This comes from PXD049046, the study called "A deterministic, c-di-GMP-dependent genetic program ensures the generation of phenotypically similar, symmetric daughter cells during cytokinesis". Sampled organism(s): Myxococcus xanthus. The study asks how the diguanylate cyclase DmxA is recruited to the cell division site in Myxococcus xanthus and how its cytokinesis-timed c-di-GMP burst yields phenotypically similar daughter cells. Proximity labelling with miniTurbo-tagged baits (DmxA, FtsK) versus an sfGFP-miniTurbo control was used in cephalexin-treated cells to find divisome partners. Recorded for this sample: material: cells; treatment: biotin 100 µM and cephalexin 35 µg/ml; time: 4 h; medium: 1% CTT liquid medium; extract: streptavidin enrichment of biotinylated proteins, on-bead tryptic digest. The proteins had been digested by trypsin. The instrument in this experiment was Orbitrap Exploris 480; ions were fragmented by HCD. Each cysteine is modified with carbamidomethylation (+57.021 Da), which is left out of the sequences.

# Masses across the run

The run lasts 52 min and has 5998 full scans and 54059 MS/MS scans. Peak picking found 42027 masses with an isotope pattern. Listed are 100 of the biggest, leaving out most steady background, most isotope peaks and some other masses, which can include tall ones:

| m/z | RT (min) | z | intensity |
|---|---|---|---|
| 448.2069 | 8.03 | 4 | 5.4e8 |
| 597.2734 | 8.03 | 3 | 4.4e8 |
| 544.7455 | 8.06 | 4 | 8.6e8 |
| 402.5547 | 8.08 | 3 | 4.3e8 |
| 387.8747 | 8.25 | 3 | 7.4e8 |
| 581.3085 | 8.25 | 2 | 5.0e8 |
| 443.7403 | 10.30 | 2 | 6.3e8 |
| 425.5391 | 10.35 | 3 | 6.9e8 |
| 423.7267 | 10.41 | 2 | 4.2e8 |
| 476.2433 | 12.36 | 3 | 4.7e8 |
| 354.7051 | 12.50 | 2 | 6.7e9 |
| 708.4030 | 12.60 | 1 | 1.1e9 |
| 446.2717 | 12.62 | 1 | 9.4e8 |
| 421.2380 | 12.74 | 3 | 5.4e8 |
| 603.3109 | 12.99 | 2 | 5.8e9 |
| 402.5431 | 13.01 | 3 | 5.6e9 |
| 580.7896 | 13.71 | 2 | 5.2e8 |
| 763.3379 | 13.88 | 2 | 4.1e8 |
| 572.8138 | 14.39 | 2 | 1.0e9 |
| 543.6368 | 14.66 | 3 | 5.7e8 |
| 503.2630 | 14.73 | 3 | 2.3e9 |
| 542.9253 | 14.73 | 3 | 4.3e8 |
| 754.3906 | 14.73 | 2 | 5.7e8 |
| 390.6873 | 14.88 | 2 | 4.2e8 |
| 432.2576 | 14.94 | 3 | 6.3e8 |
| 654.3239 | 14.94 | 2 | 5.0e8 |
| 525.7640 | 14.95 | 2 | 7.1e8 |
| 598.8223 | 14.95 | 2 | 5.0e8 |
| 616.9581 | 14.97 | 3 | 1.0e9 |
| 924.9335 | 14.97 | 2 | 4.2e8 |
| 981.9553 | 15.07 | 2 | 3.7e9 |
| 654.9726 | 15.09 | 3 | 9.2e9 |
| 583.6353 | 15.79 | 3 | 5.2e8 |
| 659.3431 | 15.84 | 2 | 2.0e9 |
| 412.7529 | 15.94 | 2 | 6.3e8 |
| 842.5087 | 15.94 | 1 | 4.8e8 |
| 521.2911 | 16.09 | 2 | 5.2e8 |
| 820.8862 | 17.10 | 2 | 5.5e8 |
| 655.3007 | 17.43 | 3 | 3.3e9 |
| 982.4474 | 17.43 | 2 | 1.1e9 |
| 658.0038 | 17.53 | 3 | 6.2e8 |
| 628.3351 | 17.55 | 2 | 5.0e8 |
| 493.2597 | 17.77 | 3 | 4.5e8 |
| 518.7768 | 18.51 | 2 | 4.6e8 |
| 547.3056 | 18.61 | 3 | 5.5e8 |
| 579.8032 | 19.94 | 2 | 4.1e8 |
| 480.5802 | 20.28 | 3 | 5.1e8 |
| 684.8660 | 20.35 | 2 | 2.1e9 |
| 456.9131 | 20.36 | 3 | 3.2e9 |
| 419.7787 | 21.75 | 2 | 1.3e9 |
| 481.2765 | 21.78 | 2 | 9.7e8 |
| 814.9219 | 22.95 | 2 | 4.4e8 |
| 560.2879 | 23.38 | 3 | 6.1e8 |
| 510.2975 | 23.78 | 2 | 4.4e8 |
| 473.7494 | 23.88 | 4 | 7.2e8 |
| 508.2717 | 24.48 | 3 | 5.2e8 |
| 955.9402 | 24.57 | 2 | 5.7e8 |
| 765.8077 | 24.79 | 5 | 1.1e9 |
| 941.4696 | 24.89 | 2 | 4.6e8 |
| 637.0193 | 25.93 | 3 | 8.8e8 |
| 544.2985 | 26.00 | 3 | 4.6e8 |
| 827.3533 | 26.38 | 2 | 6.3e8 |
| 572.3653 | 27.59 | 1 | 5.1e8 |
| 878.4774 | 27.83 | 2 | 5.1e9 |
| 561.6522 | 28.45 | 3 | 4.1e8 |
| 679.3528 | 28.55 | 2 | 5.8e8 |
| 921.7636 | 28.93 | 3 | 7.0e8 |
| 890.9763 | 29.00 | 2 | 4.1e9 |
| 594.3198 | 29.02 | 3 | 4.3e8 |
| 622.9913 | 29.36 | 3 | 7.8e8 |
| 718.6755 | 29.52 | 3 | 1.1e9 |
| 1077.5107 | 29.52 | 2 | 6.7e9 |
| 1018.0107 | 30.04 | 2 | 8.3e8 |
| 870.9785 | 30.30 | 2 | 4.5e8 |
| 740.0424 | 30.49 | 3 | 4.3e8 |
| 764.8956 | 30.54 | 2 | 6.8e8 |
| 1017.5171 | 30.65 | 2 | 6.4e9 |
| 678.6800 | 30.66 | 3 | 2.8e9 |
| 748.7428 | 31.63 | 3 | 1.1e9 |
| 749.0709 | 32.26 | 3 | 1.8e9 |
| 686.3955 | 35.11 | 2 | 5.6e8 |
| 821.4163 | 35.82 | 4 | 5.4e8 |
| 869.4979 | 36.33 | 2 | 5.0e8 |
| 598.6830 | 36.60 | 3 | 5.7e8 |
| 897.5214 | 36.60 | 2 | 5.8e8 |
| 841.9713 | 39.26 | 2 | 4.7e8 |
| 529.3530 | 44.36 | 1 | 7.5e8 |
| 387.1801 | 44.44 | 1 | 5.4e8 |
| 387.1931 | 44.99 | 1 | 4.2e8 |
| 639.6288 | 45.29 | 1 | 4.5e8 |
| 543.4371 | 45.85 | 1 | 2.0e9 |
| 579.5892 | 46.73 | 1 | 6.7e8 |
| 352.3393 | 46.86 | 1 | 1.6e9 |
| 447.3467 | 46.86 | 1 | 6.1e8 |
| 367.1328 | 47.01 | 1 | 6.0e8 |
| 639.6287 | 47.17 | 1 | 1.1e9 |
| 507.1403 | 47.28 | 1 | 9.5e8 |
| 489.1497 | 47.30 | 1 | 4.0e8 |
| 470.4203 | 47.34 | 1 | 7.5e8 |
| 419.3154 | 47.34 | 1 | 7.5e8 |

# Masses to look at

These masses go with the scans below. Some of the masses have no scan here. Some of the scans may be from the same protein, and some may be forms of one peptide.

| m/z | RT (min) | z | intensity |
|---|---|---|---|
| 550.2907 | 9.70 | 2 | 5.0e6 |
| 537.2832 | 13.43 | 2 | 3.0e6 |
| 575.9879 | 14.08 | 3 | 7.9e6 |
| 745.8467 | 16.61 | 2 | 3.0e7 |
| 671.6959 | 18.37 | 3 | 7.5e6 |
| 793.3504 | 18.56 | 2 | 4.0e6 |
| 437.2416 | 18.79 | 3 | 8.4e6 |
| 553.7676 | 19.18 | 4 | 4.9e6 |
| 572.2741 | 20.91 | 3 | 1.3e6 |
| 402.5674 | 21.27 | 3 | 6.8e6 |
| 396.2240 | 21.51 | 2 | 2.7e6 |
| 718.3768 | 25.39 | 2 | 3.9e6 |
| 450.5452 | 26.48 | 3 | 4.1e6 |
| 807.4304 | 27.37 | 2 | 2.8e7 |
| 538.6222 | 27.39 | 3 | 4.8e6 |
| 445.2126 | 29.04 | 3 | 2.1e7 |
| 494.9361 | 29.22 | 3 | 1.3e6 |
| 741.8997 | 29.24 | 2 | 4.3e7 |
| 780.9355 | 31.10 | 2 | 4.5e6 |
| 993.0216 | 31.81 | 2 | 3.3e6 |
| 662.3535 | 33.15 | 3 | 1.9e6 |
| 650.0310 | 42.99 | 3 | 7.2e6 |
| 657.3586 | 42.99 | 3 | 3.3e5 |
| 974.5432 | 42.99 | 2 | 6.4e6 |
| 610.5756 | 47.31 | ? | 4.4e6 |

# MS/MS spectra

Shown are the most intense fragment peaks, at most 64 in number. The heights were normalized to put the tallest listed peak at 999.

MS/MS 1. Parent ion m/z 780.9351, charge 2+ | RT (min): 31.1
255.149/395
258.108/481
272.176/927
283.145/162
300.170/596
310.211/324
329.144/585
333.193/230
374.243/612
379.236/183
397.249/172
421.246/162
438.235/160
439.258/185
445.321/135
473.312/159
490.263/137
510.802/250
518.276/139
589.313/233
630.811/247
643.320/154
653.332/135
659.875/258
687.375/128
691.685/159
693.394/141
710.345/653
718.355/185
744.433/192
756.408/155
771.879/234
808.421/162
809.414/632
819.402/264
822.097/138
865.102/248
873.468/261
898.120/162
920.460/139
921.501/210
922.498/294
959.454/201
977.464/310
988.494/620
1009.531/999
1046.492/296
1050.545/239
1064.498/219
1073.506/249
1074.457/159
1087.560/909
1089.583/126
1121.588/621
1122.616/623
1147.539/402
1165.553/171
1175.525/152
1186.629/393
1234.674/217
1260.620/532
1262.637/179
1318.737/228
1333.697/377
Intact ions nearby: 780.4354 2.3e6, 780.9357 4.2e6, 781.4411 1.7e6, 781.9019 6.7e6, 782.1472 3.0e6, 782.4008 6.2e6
Interpreted peaks: 490.263 y5 | 653.332 y6 +Y | 710.345 y7 +G | 809.414 y8 +V | 922.498 y9 +I | 1009.531 y10 +S | 1122.616 y11 +I | 1318.737 y13 +PV | 659.875 y13 2+ | 439.258 b4 | 421.246 b4-H2O | 310.211 int. LPV
Rank 1: ELPVISIVGYTNAGK (99%)
Probable co-eluting peptide: DAAAIAEIDGVVSFGK/2 at m/z 781.90, with 258.108 b3 | 329.144 b4 | 438.235 y4 | 693.394 y7 | 808.421 y8 | 921.501 y9 | 1050.545 y10 | 1121.588 y11 | 1234.674 y12

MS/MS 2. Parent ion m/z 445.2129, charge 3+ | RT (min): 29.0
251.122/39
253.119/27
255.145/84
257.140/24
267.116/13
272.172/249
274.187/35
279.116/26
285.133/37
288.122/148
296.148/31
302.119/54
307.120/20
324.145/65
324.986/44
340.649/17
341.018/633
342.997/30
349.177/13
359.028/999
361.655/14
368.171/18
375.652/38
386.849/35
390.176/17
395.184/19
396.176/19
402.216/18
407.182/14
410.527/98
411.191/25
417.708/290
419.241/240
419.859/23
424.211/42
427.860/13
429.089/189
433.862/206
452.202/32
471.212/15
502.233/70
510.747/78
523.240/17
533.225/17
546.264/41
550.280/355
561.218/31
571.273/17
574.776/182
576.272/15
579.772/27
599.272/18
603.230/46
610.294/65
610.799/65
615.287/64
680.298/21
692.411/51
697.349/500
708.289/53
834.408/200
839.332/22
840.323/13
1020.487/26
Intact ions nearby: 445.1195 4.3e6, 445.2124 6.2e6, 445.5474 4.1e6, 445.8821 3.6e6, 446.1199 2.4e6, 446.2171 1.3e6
Interpreted peaks: 272.172 y2 +PR | 419.241 y3 +F | 550.280 y4 +M | 697.349 y5 +F | 349.177 y5 2+ | 834.408 y6 +H | 417.708 y6 2+ | 1020.487 y7 +W | 510.747 y7 2+ | 546.264 y8 2+ +A | 574.776 y9 2+ +G | 610.294 y10 2+ +A | 255.145 y2-NH3 | 402.216 y3-NH3 | 502.233 y7-NH3 2+ | 251.122 int. FM-CO | 257.140 int. HF-CO | 279.116 int. FM | 285.133 int. HF | 296.148 int. WH-CO | 324.145 int. WH | 395.184 int. AWH | 452.202 int. GAWH | 471.212 int. WHF | 523.240 int. FMFP | 610.799 y10 2+ M+1
Rank 1: NAGAWHFMFPR (99%)

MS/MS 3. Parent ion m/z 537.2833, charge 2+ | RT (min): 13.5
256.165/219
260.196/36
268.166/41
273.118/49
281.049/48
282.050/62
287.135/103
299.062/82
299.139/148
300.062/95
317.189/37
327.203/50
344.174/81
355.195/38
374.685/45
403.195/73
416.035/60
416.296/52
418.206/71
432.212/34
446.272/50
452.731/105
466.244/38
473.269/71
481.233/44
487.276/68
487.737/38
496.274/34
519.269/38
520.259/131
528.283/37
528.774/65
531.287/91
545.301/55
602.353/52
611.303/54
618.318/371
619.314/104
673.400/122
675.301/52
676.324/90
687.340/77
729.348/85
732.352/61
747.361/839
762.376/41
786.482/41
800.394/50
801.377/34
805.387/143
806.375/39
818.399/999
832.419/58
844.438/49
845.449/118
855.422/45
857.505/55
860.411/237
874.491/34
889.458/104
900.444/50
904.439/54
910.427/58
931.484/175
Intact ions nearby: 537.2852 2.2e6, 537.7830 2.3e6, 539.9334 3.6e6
Interpreted peaks: 418.206 y3 +NER | 531.287 y4 +L | 618.318 y5 +S | 747.361 y6 +E | 818.399 y7 +A | 931.484 y8 +I | 466.244 y8 2+ | 256.165 b3 +AAI | 327.203 b4 +A | 287.135 y2-NH3 | 729.348 y6-H2O | 800.394 y7-H2O | 801.377 y7-NH3 | 528.774 parent-NH3 2+
Rank 1: AAIAESLNER (99%)

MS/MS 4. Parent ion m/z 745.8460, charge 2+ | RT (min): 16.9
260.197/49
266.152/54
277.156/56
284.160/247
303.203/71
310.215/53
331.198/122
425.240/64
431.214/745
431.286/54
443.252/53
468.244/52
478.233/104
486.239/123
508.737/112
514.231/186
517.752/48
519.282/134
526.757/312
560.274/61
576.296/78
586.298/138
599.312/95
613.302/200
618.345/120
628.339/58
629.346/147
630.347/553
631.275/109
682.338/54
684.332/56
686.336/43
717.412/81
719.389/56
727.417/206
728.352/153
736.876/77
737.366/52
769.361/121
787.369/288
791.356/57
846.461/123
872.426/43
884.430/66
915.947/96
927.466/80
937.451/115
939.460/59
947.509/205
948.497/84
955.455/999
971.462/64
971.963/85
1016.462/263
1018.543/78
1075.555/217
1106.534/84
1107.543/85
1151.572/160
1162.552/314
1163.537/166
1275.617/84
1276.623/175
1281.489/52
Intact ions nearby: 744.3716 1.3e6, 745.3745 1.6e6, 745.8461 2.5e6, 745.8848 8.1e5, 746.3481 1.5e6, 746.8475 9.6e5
Interpreted peaks: 791.356 y7 | 1016.462 y9 +PQ | 508.737 y9 2+ | 1163.537 y10 +F | 787.369 b7 | 769.361 b7-H2O
Rank 1: EPTFPQSEVDDAR (40%); or something else (60%)

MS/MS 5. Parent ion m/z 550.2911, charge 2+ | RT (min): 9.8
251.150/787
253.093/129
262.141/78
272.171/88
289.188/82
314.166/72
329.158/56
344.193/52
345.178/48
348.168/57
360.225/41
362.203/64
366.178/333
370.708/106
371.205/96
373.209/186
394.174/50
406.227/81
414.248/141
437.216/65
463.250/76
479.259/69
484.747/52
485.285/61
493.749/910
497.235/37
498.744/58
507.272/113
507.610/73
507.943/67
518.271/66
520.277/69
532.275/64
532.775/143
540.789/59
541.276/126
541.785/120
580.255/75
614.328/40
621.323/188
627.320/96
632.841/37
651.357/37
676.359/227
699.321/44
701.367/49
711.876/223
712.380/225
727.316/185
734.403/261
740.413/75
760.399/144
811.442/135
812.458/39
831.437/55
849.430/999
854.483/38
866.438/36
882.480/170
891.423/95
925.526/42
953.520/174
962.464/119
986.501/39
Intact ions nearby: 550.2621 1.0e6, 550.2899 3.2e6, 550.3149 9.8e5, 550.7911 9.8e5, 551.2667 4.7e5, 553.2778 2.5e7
Interpreted peaks: 362.203 y3 +QSK | 463.250 y4 +T | 621.323 y6 +AS | 734.403 y7 +L | 849.430 y8 +D | 986.501 y9 +H | 493.749 y9 2+ | 251.150 b2 +LH | 366.178 b3 +D | 479.259 b4 +L | 866.438 b8 | 344.193 y3-H2O | 345.178 y3-NH3 | 532.275 y5-H2O | 484.747 y9-H2O 2+ | 348.168 b3-H2O | 253.093 int. HD | 373.209 int. LAST | 437.216 int. HDLA
Rank 1: LHDLASTQSK (99%)
Probable co-eluting peptide: RVDQQLAAAK/2 at m/z 550.32, with 289.188 y3 | 360.225 y4 | 371.205 b3 | 627.320 b5 | 811.442 b7 | 882.480 b8 | 953.520 b9

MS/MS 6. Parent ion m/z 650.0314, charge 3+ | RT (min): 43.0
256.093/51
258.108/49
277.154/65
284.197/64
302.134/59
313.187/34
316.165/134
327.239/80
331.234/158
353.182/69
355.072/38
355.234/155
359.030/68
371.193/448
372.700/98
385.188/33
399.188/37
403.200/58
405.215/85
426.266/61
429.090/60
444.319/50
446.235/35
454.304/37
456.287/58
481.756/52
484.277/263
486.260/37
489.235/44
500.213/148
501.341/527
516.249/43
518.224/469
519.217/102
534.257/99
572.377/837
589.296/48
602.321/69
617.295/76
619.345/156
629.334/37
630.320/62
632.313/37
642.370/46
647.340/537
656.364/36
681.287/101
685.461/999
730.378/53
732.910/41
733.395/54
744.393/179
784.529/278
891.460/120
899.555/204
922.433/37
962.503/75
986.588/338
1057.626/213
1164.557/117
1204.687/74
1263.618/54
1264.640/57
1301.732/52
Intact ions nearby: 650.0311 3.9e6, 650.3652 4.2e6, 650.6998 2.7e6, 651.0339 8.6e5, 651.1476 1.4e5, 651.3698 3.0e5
Interpreted peaks: 331.234 y3 +IAK | 444.319 y4 +L | 501.341 y5 +G | 572.377 y6 +A | 685.461 y7 +L | 784.529 y8 +V | 899.555 y9 +D | 986.588 y10 +S | 1057.626 y11 +A | 1204.687 y12 +F | 732.910 y14 2+ +YP | 371.193 b3 +LEQ | 484.277 b4 +L | 647.340 b5 +Y | 744.393 b6 +P | 891.460 b7 +F | 962.503 b8 +A | 1164.557 b10 +SD | 1263.618 b11 +V | 642.370 y13-H2O 2+ | 353.182 b3-H2O | 629.334 b5-H2O | 630.320 b5-NH3 | 619.345 a5 | 258.108 int. EQ | 277.154 int. LY | 284.197 int. VLA | 302.134 int. SDV | 316.165 int. PFA | 355.234 int. LAGL | 403.200 int. PFAS | 405.215 int. QLY | 518.224 int. PFASD | 534.257 int. EQLY | 617.295 int. PFASDV
Rank 1: LEQLYPFASDVLAGLIAK (99%)

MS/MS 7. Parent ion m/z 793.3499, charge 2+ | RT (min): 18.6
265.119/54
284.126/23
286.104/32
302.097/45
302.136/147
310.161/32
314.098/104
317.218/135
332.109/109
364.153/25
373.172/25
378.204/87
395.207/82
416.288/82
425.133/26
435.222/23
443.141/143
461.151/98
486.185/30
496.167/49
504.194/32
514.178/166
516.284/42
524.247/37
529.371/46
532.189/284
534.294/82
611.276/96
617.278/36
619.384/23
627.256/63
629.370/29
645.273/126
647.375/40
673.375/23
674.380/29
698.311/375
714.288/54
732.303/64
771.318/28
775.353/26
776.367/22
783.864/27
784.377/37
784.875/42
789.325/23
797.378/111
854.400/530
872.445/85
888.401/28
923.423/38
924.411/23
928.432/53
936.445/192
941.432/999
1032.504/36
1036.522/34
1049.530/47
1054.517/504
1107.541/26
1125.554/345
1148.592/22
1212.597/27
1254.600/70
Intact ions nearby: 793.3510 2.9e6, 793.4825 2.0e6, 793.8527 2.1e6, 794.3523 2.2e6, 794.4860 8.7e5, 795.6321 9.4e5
Interpreted peaks: nothing assigned
Rank 1: no peptide assigned

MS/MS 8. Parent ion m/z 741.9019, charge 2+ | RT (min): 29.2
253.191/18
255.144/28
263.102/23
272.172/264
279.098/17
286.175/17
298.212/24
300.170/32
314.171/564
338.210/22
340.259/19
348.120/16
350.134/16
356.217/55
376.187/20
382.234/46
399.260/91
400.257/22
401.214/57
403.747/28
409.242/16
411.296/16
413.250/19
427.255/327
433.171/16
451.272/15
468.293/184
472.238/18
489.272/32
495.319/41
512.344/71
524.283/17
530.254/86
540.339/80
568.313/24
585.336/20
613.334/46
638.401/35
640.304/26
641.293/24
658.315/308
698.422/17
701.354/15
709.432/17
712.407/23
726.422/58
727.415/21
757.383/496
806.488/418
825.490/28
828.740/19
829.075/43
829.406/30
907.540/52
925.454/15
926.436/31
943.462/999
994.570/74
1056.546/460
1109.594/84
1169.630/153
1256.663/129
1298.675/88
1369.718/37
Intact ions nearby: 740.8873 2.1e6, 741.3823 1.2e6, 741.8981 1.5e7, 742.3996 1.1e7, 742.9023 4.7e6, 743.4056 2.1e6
Interpreted peaks: 272.172 y2 +PR | 401.214 y3 +E | 530.254 y4 +E | 658.315 y5 +Q | 757.383 y6 +V | 943.462 y7 +W | 472.238 y7 2+ | 1056.546 y8 +L | 1169.630 y9 +L | 1298.675 y10 +E | 1369.718 y11 +A | 314.171 b3 +LAE | 427.255 b4 +L | 540.339 b5 +L | 726.422 b6 +W | 825.490 b7 +V | 255.144 y2-NH3 | 640.304 y5-H2O | 641.293 y5-NH3 | 925.454 y7-H2O | 926.436 y7-NH3 | 409.242 b4-H2O | 286.175 a3 | 399.260 a4 | 512.344 a5 | 698.422 a6 | 300.170 int. LW | 338.210 int. ELL-H2O | 356.217 int. ELL
Rank 1: LAELLWVQEEPR (99%)

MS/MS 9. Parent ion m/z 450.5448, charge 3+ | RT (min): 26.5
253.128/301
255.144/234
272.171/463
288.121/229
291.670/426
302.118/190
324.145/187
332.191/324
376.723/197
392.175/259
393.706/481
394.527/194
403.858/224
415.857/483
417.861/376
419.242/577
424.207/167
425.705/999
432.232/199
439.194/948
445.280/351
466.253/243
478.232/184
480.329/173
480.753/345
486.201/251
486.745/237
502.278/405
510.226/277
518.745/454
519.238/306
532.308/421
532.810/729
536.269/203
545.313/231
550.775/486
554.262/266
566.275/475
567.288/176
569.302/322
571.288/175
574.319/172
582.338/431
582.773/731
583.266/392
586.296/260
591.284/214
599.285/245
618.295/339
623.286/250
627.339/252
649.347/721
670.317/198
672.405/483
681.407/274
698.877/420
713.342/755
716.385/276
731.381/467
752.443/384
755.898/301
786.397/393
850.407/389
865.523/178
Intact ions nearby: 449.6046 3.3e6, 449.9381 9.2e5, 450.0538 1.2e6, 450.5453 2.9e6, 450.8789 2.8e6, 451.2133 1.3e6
Against scan 2, the neutral mass is about 16.00 Da heavier. The peaks in common include scan 2's y2 and y3. Shifted by that mass, divided by the ion's charge: scan 2's y4 to 566.275, y5 to 713.342, y6 to 850.407, y6 2+ to 425.705, y7 2+ to 518.745.
Interpreted peaks: 272.171 y2 +PR | 419.242 y3 +F | 566.275 y4 +M(+15.99) | 713.342 y5 +F | 850.407 y6 +H | 425.705 y6 2+ | 518.745 y7 2+ +W | 554.262 y8 2+ +A | 582.773 y9 2+ +G | 618.295 y10 2+ +A | 255.144 y2-NH3 | 502.278 y4-CH4SO | 649.347 y5-CH4SO | 393.706 y6-CH4SO 2+ | 486.745 y7-CH4SO 2+ | 510.226 y7-NH3 2+ | 550.775 y9-CH4SO 2+ | 586.296 y10-CH4SO 2+
Rank 1: NAGAWHFM(+15.99)FPR (99%)

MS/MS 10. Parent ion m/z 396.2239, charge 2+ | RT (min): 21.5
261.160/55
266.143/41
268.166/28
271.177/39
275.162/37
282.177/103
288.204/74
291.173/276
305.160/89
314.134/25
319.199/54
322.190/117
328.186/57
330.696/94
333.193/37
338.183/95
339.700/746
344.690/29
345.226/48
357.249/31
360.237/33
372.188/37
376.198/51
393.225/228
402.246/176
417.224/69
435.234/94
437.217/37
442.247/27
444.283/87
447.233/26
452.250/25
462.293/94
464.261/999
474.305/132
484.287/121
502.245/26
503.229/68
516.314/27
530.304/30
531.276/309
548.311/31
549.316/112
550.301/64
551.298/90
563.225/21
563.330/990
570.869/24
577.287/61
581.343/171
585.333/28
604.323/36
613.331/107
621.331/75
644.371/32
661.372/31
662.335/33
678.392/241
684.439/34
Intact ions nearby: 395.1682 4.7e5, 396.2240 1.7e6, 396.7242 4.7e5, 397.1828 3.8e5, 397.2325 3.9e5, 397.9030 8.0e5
Interpreted peaks: 322.190 y2 +FR | 393.225 y3 +A | 464.261 y4 +A | 563.330 y5 +V | 328.186 b3 +DLV | 305.160 y2-NH3 | 376.198 y3-NH3 | 447.233 y4-NH3 | 452.250 b5-H2O
Rank 1: DLVAAFR (95%)

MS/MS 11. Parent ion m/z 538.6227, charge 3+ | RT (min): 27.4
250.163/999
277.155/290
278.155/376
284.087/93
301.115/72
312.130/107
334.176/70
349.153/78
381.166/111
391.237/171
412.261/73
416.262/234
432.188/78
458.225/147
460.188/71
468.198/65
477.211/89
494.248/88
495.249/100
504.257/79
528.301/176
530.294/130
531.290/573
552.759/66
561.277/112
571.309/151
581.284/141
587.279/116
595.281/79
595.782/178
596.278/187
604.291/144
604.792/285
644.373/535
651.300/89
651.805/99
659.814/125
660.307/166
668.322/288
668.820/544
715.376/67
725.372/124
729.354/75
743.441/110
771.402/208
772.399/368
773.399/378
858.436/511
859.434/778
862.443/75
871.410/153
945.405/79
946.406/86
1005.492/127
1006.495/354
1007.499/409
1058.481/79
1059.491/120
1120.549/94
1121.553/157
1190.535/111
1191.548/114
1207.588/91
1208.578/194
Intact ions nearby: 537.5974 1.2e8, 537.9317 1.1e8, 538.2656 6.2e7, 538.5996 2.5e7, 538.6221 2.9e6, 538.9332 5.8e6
Interpreted peaks: 416.262 y4 | 531.290 y5 +D | 644.373 y6 +I | 743.441 y7 +V | 458.225 b4 | 571.309 b5 +I | 871.410 b8 +GQD
Rank 1: IQTDIGQDVIDAAVR (90%)
Probable co-eluting peptide: YIGASNFSGWHLMK/3 at m/z 537.60, with 277.155 b2 | 278.155 y2 | 334.176 b3 | 391.237 y3 | 771.402 y6 | 1005.492 y8

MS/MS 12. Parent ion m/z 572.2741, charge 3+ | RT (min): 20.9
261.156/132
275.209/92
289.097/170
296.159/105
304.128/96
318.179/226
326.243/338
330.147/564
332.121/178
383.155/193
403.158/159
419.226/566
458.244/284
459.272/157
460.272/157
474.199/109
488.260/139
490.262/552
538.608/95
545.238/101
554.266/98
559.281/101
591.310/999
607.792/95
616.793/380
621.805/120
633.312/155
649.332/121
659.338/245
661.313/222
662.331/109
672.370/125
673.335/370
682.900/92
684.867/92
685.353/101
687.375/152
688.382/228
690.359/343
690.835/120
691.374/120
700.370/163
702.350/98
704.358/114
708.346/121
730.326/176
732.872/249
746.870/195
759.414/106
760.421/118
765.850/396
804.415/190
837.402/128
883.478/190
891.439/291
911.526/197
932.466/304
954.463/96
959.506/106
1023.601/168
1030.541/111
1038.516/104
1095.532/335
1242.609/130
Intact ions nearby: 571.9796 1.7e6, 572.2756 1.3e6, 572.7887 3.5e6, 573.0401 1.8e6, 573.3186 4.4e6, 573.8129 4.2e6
Interpreted peaks: 275.209 y2 +KK | 804.415 y7 | 891.439 y8 +S | 1038.516 y9 +F | 1095.532 y10 +G | 1242.609 y11 +F | 621.805 y11 2+ | 730.326 y13 2+ +GC | 765.850 y14 2+ +A
Rank 1: ALAGCFGFSGDEVEKK (90%)

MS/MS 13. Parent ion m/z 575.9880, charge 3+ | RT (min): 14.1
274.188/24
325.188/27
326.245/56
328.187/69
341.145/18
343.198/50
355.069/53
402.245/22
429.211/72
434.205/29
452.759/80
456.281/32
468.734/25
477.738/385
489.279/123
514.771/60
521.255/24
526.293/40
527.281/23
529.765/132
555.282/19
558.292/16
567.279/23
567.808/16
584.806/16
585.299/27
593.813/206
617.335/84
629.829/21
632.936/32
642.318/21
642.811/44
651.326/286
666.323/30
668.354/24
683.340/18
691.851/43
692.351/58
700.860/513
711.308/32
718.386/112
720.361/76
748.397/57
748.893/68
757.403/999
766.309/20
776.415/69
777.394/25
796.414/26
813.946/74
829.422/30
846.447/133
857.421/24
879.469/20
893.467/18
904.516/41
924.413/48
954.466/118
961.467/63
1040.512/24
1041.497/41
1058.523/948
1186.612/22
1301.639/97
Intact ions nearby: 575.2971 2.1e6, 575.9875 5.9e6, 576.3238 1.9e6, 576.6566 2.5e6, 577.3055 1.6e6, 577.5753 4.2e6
Interpreted peaks: 274.188 y2 +VR | 402.245 y3 +Q | 489.279 y4 +S | 617.335 y5 +Q | 718.386 y6 +T | 846.447 y7 +Q | 961.467 y8 +D | 1058.523 y9 +P | 529.765 y9 2+ | 1186.612 y10 +K | 593.813 y10 2+ | 1301.639 y11 +D | 651.326 y11 2+ | 700.860 y12 2+ +V | 757.403 y13 2+ +I | 813.946 y14 2+ +I | 326.245 b3 +VII | 776.415 b14 2+ | 829.422 y7-NH3 | 1040.512 y9-H2O | 1041.497 y9-NH3 | 521.255 y9-NH3 2+ | 584.806 y10-H2O 2+ | 585.299 y10-NH3 2+ | 642.318 y11-H2O 2+ | 642.811 y11-NH3 2+ | 691.851 y12-H2O 2+ | 692.351 y12-NH3 2+ | 748.397 y13-H2O 2+ | 748.893 y13-NH3 2+ | 328.187 int. IVD | 341.145 int. PDQ | 343.198 int. VDK | 456.281 int. IVDK
Rank 1: VIIVDKPDQTQSQVR (99%)

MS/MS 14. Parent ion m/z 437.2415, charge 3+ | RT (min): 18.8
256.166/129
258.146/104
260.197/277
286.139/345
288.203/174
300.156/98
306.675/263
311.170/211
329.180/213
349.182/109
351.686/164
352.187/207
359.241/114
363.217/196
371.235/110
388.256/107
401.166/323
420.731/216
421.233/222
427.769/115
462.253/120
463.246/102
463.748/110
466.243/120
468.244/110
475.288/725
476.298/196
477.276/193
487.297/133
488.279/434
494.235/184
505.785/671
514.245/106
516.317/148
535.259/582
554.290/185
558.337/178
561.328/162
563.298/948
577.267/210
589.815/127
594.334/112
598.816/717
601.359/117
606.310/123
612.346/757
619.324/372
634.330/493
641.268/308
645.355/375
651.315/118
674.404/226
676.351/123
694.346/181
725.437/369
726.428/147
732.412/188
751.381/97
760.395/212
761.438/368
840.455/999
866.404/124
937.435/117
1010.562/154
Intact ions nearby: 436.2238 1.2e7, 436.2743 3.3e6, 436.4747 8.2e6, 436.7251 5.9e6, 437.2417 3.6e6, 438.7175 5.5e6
Interpreted peaks: 260.197 y2 +IK | 388.256 y3 +Q | 475.288 y4 +S | 612.346 y5 +H | 306.675 y5 2+ | 725.437 y6 +L | 363.217 y6 2+ | 840.455 y7 +D | 420.731 y7 2+ | 477.276 y8 2+ +L | 1010.562 y9 +G | 505.785 y9 2+ | 563.298 y10 2+ +D | 598.816 y11 2+ +A | 300.156 b3 +LAD | 594.334 y5-H2O | 554.290 y10-H2O 2+ | 589.815 y11-H2O 2+ | 286.139 int. DGL | 311.170 int. SQI-H2O | 329.180 int. SQI | 401.166 int. DGLD | 466.243 int. LHSQ | 421.233 y7 2+ M+1
Rank 1: LADGLDLHSQIK (99%)

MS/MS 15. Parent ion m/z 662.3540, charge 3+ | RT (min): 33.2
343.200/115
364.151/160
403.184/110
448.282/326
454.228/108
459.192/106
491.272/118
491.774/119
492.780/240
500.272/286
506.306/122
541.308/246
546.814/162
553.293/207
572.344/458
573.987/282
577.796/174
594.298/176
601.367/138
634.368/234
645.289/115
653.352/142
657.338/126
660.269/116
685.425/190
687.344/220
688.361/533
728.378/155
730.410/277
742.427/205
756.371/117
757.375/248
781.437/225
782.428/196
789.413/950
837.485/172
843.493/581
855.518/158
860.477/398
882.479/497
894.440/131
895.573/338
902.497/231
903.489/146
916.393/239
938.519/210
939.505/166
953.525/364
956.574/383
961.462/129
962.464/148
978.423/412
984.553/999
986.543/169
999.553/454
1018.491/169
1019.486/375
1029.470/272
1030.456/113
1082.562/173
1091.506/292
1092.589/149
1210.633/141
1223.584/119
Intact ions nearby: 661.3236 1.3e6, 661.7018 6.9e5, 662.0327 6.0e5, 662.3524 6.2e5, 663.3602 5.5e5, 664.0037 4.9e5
Interpreted peaks: 601.367 y5 | 730.410 y6 +E | 843.493 y7 +I | 956.574 y8 +I | 660.269 b5 | 916.393 b7 +QQ | 1029.470 b8 +L | 757.375 b12 2+
Rank 1: THEYEQQLIIEEAILR (90%)
Probable co-eluting peptide: FPIRVELEPLTGEDLVR/3 at m/z 661.70, with 688.361 y6 | 742.427 b6 | 789.413 y7 | 855.518 b7 | 902.497 y8 | 984.553 b8 | 999.553 y9

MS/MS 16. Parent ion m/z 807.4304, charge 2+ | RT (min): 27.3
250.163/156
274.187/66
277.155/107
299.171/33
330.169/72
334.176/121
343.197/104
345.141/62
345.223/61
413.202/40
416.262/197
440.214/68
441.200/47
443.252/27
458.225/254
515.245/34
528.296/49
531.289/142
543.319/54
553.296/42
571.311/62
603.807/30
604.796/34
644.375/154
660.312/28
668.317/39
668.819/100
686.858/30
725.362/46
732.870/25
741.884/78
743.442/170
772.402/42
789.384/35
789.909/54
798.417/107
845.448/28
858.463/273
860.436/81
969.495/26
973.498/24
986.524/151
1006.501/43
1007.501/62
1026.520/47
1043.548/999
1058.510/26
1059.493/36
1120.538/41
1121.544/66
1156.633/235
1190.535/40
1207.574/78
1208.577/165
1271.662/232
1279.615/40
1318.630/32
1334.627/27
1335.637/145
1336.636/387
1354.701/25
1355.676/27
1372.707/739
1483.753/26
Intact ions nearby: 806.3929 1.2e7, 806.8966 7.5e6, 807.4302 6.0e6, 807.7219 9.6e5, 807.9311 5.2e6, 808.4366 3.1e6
The same neutral mass as scan 11, at another charge and at about the same time. Shared peaks include scan 11's b4, b5, y4, y5, y6 and y7.
Interpreted peaks: 274.187 y2 +VR | 345.223 y3 +A | 416.262 y4 +A | 531.289 y5 +D | 644.375 y6 +I | 743.442 y7 +V | 858.463 y8 +D | 986.524 y9 +Q | 1043.548 y10 +G | 1156.633 y11 +I | 1271.662 y12 +D | 1372.707 y13 +T | 686.858 y13 2+ | 343.197 b3 +IQT | 458.225 b4 +D | 571.311 b5 +I | 969.495 y9-NH3 | 1026.520 y10-NH3 | 1354.701 y13-H2O | 1355.676 y13-NH3 | 741.884 y14-H2O 2+ | 440.214 b4-H2O | 441.200 b4-NH3 | 553.296 b5-H2O | 798.417 parent-H2O 2+ | 299.171 int. IGQ | 330.169 int. TDI | 345.141 int. QTD
Rank 1: IQTDIGQDVIDAAVR (99%)

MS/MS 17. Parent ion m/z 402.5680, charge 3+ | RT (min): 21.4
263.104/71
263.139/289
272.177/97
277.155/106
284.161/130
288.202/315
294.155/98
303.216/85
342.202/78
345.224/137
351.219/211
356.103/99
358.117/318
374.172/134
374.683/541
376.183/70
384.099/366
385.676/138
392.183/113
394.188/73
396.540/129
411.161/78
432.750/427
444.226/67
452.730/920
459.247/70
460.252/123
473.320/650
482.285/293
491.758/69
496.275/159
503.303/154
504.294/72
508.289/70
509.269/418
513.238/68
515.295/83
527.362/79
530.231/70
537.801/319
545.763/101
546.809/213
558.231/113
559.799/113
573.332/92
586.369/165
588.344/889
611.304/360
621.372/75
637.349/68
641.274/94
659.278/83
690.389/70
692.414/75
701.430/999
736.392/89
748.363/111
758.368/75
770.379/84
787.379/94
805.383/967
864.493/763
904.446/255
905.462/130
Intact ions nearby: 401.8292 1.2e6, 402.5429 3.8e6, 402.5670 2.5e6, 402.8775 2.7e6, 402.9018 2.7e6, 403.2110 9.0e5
Interpreted peaks: 303.216 y2 +RK | 473.320 y4 +GL | 588.344 y5 +D | 701.430 y6 +L | 351.219 y6 2+ | 864.493 y7 +Y | 432.750 y7 2+ | 482.285 y8 2+ +V | 546.809 y9 2+ +E | 342.202 b3 +IEV | 537.801 y9-H2O 2+ | 374.172 int. EVY-H2O | 392.183 int. EVY
Rank 1: IEVYLDGLRK (99%)
Probable co-eluting peptide: STLVGHDTFTK/3 at m/z 402.54, with 496.275 y4 | 611.304 y5 | 748.363 y6 | 805.383 y7

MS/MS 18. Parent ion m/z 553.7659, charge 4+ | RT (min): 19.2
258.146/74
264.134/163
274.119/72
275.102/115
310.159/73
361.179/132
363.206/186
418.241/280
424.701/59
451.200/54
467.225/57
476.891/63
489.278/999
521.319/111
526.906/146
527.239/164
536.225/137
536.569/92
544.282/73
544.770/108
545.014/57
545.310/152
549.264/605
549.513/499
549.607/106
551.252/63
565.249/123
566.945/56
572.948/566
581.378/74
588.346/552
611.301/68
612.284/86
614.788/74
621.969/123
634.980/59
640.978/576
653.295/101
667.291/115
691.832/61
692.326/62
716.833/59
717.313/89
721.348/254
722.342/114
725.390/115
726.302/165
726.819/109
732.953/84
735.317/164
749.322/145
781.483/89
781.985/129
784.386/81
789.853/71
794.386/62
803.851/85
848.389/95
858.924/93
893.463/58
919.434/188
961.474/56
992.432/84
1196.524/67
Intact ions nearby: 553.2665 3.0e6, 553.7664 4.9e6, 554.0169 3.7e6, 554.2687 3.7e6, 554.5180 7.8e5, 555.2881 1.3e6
Interpreted peaks: nothing assigned
Rank 1: unidentified

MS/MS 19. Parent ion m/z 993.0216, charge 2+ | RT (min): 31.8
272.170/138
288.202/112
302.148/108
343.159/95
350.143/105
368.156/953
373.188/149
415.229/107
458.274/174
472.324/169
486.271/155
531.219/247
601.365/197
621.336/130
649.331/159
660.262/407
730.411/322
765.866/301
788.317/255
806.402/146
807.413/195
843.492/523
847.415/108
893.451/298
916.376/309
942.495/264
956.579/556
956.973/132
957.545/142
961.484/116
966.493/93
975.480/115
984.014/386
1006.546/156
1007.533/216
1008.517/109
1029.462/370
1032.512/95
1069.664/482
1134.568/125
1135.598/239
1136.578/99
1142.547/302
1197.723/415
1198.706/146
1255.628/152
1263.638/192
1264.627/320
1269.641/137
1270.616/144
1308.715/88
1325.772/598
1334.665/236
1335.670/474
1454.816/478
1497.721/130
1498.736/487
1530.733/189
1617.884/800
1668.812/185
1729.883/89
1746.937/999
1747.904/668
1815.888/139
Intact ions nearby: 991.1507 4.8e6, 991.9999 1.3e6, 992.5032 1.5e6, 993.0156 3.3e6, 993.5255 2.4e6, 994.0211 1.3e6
Same neutral mass as scan 15, at another charge. Recurring here: scan 15's b5, b7, b8, y5, y6, y7 and y8.
Interpreted peaks: 288.202 y2 +LR | 472.324 y4 +AI | 601.365 y5 +E | 730.411 y6 +E | 843.492 y7 +I | 956.579 y8 +I | 1069.664 y9 +L | 1197.723 y10 +Q | 1325.772 y11 +Q | 1454.816 y12 +E | 1617.884 y13 +Y | 1746.937 y14 +E | 942.495 y15 2+ +H | 368.156 b3 +THE | 531.219 b4 +Y | 660.262 b5 +E | 788.317 b6 +Q | 916.376 b7 +Q | 1029.462 b8 +L | 1142.547 b9 +I | 1255.628 b10 +I | 1729.883 y14-NH3 | 350.143 b3-H2O | 984.014 parent-H2O 2+
Rank 1: THEYEQQLIIEEAILR (99%)
Probable co-eluting peptide: APFGLYAEQLSGSAFTAPR/2 at m/z 992.00, with 272.170 y2 | 373.188 b4 | 486.271 b5 | 649.331 b6 | 893.451 y9 | 1263.638 y12 | 1334.665 y13 | 1497.721 y14

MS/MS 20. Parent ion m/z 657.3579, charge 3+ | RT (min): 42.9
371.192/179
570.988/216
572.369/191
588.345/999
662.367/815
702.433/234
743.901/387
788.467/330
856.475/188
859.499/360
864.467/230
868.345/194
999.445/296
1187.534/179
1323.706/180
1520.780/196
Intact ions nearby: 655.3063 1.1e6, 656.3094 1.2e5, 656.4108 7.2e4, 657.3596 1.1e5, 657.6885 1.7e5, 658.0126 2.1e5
Interpreted peaks: 572.369 y6 | 1323.706 y13 | 662.367 y13 2+ | 743.901 y14 2+ +Y | 864.467 y16 2+ +QL | 371.192 b3 +LEQ
Rank 1: LEQLYPFASDVLAGLIAK + a sodium ion in place of a proton (+21.982 Da) (site open) (40%); or something else (60%)

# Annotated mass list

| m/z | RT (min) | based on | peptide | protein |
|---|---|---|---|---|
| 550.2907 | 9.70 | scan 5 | LHDLASTQSK | sucA |
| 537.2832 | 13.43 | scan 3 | AAIAESLNER | Dps family protein (Q1DC09) |
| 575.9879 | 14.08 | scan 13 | VIIVDKPDQTQSQVR | Peptidase M16 (A0AAE6G0Z8) |
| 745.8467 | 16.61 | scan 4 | EPTFPQSEVDDAR (only a guess) | Peptidase M16 (A0AAE6G0Z8), if the peptide is right |
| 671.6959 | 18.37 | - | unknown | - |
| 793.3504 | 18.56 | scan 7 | unknown | - |
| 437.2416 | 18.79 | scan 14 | LADGLDLHSQIK | Dps family protein (Q1DC09) |
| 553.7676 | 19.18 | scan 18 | unknown | - |
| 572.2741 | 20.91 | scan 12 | ALAGCFGFSGDEVEKK | Probable ATP-binding protein YbiT (A0AAE6FVE9) |
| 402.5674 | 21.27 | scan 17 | IEVYLDGLRK | Dps family protein (Q1DC09) |
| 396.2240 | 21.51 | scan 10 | DLVAAFR | hflX |
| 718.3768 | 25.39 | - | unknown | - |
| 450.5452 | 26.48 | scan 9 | NAGAWHFM(+15.99)FPR | sucA |
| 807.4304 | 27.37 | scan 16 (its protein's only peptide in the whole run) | IQTDIGQDVIDAAVR | grpE (rests on one peptide) |
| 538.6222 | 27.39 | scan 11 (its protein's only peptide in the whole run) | IQTDIGQDVIDAAVR | grpE (rests on one peptide) |
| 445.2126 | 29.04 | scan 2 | NAGAWHFMFPR | sucA |
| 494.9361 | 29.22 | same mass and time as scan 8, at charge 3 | LAELLWVQEEPR | sucA |
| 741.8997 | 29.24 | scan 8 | LAELLWVQEEPR | sucA |
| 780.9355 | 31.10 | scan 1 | ELPVISIVGYTNAGK | hflX |
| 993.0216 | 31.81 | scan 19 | THEYEQQLIIEEAILR | sucA |
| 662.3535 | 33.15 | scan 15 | THEYEQQLIIEEAILR | sucA |
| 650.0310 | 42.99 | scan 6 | LEQLYPFASDVLAGLIAK | sucA |
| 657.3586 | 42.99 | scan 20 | LEQLYPFASDVLAGLIAK, carrying a sodium ion in place of a proton (+21.982 Da) at an undetermined site (only a guess) | sucA, if the peptide is right |
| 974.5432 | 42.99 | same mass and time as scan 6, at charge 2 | LEQLYPFASDVLAGLIAK | sucA |
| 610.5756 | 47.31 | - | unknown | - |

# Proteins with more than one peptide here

- Scans 1 and 10: 2 peptides of GTPase HflX (hflX, A0AAE6FX16). These scans cover residues 384-398 and 450-456 of its 558 residues.
- Scans 2, 5, 6, 8, 9, 15 and 19: 5 peptides of oxoglutarate dehydrogenase (succinyl-transferring) (sucA, Q1CZK3). These scans cover residues 866-883, 887-919 and 942-957 of its 963 residues. Scan 20 may belong here too.
- Scans 3, 14 and 17: 3 peptides of Dps family protein (MXAN_1562, Q1DC09). These scans cover residues 14-35 and 112-121 of its 158 residues.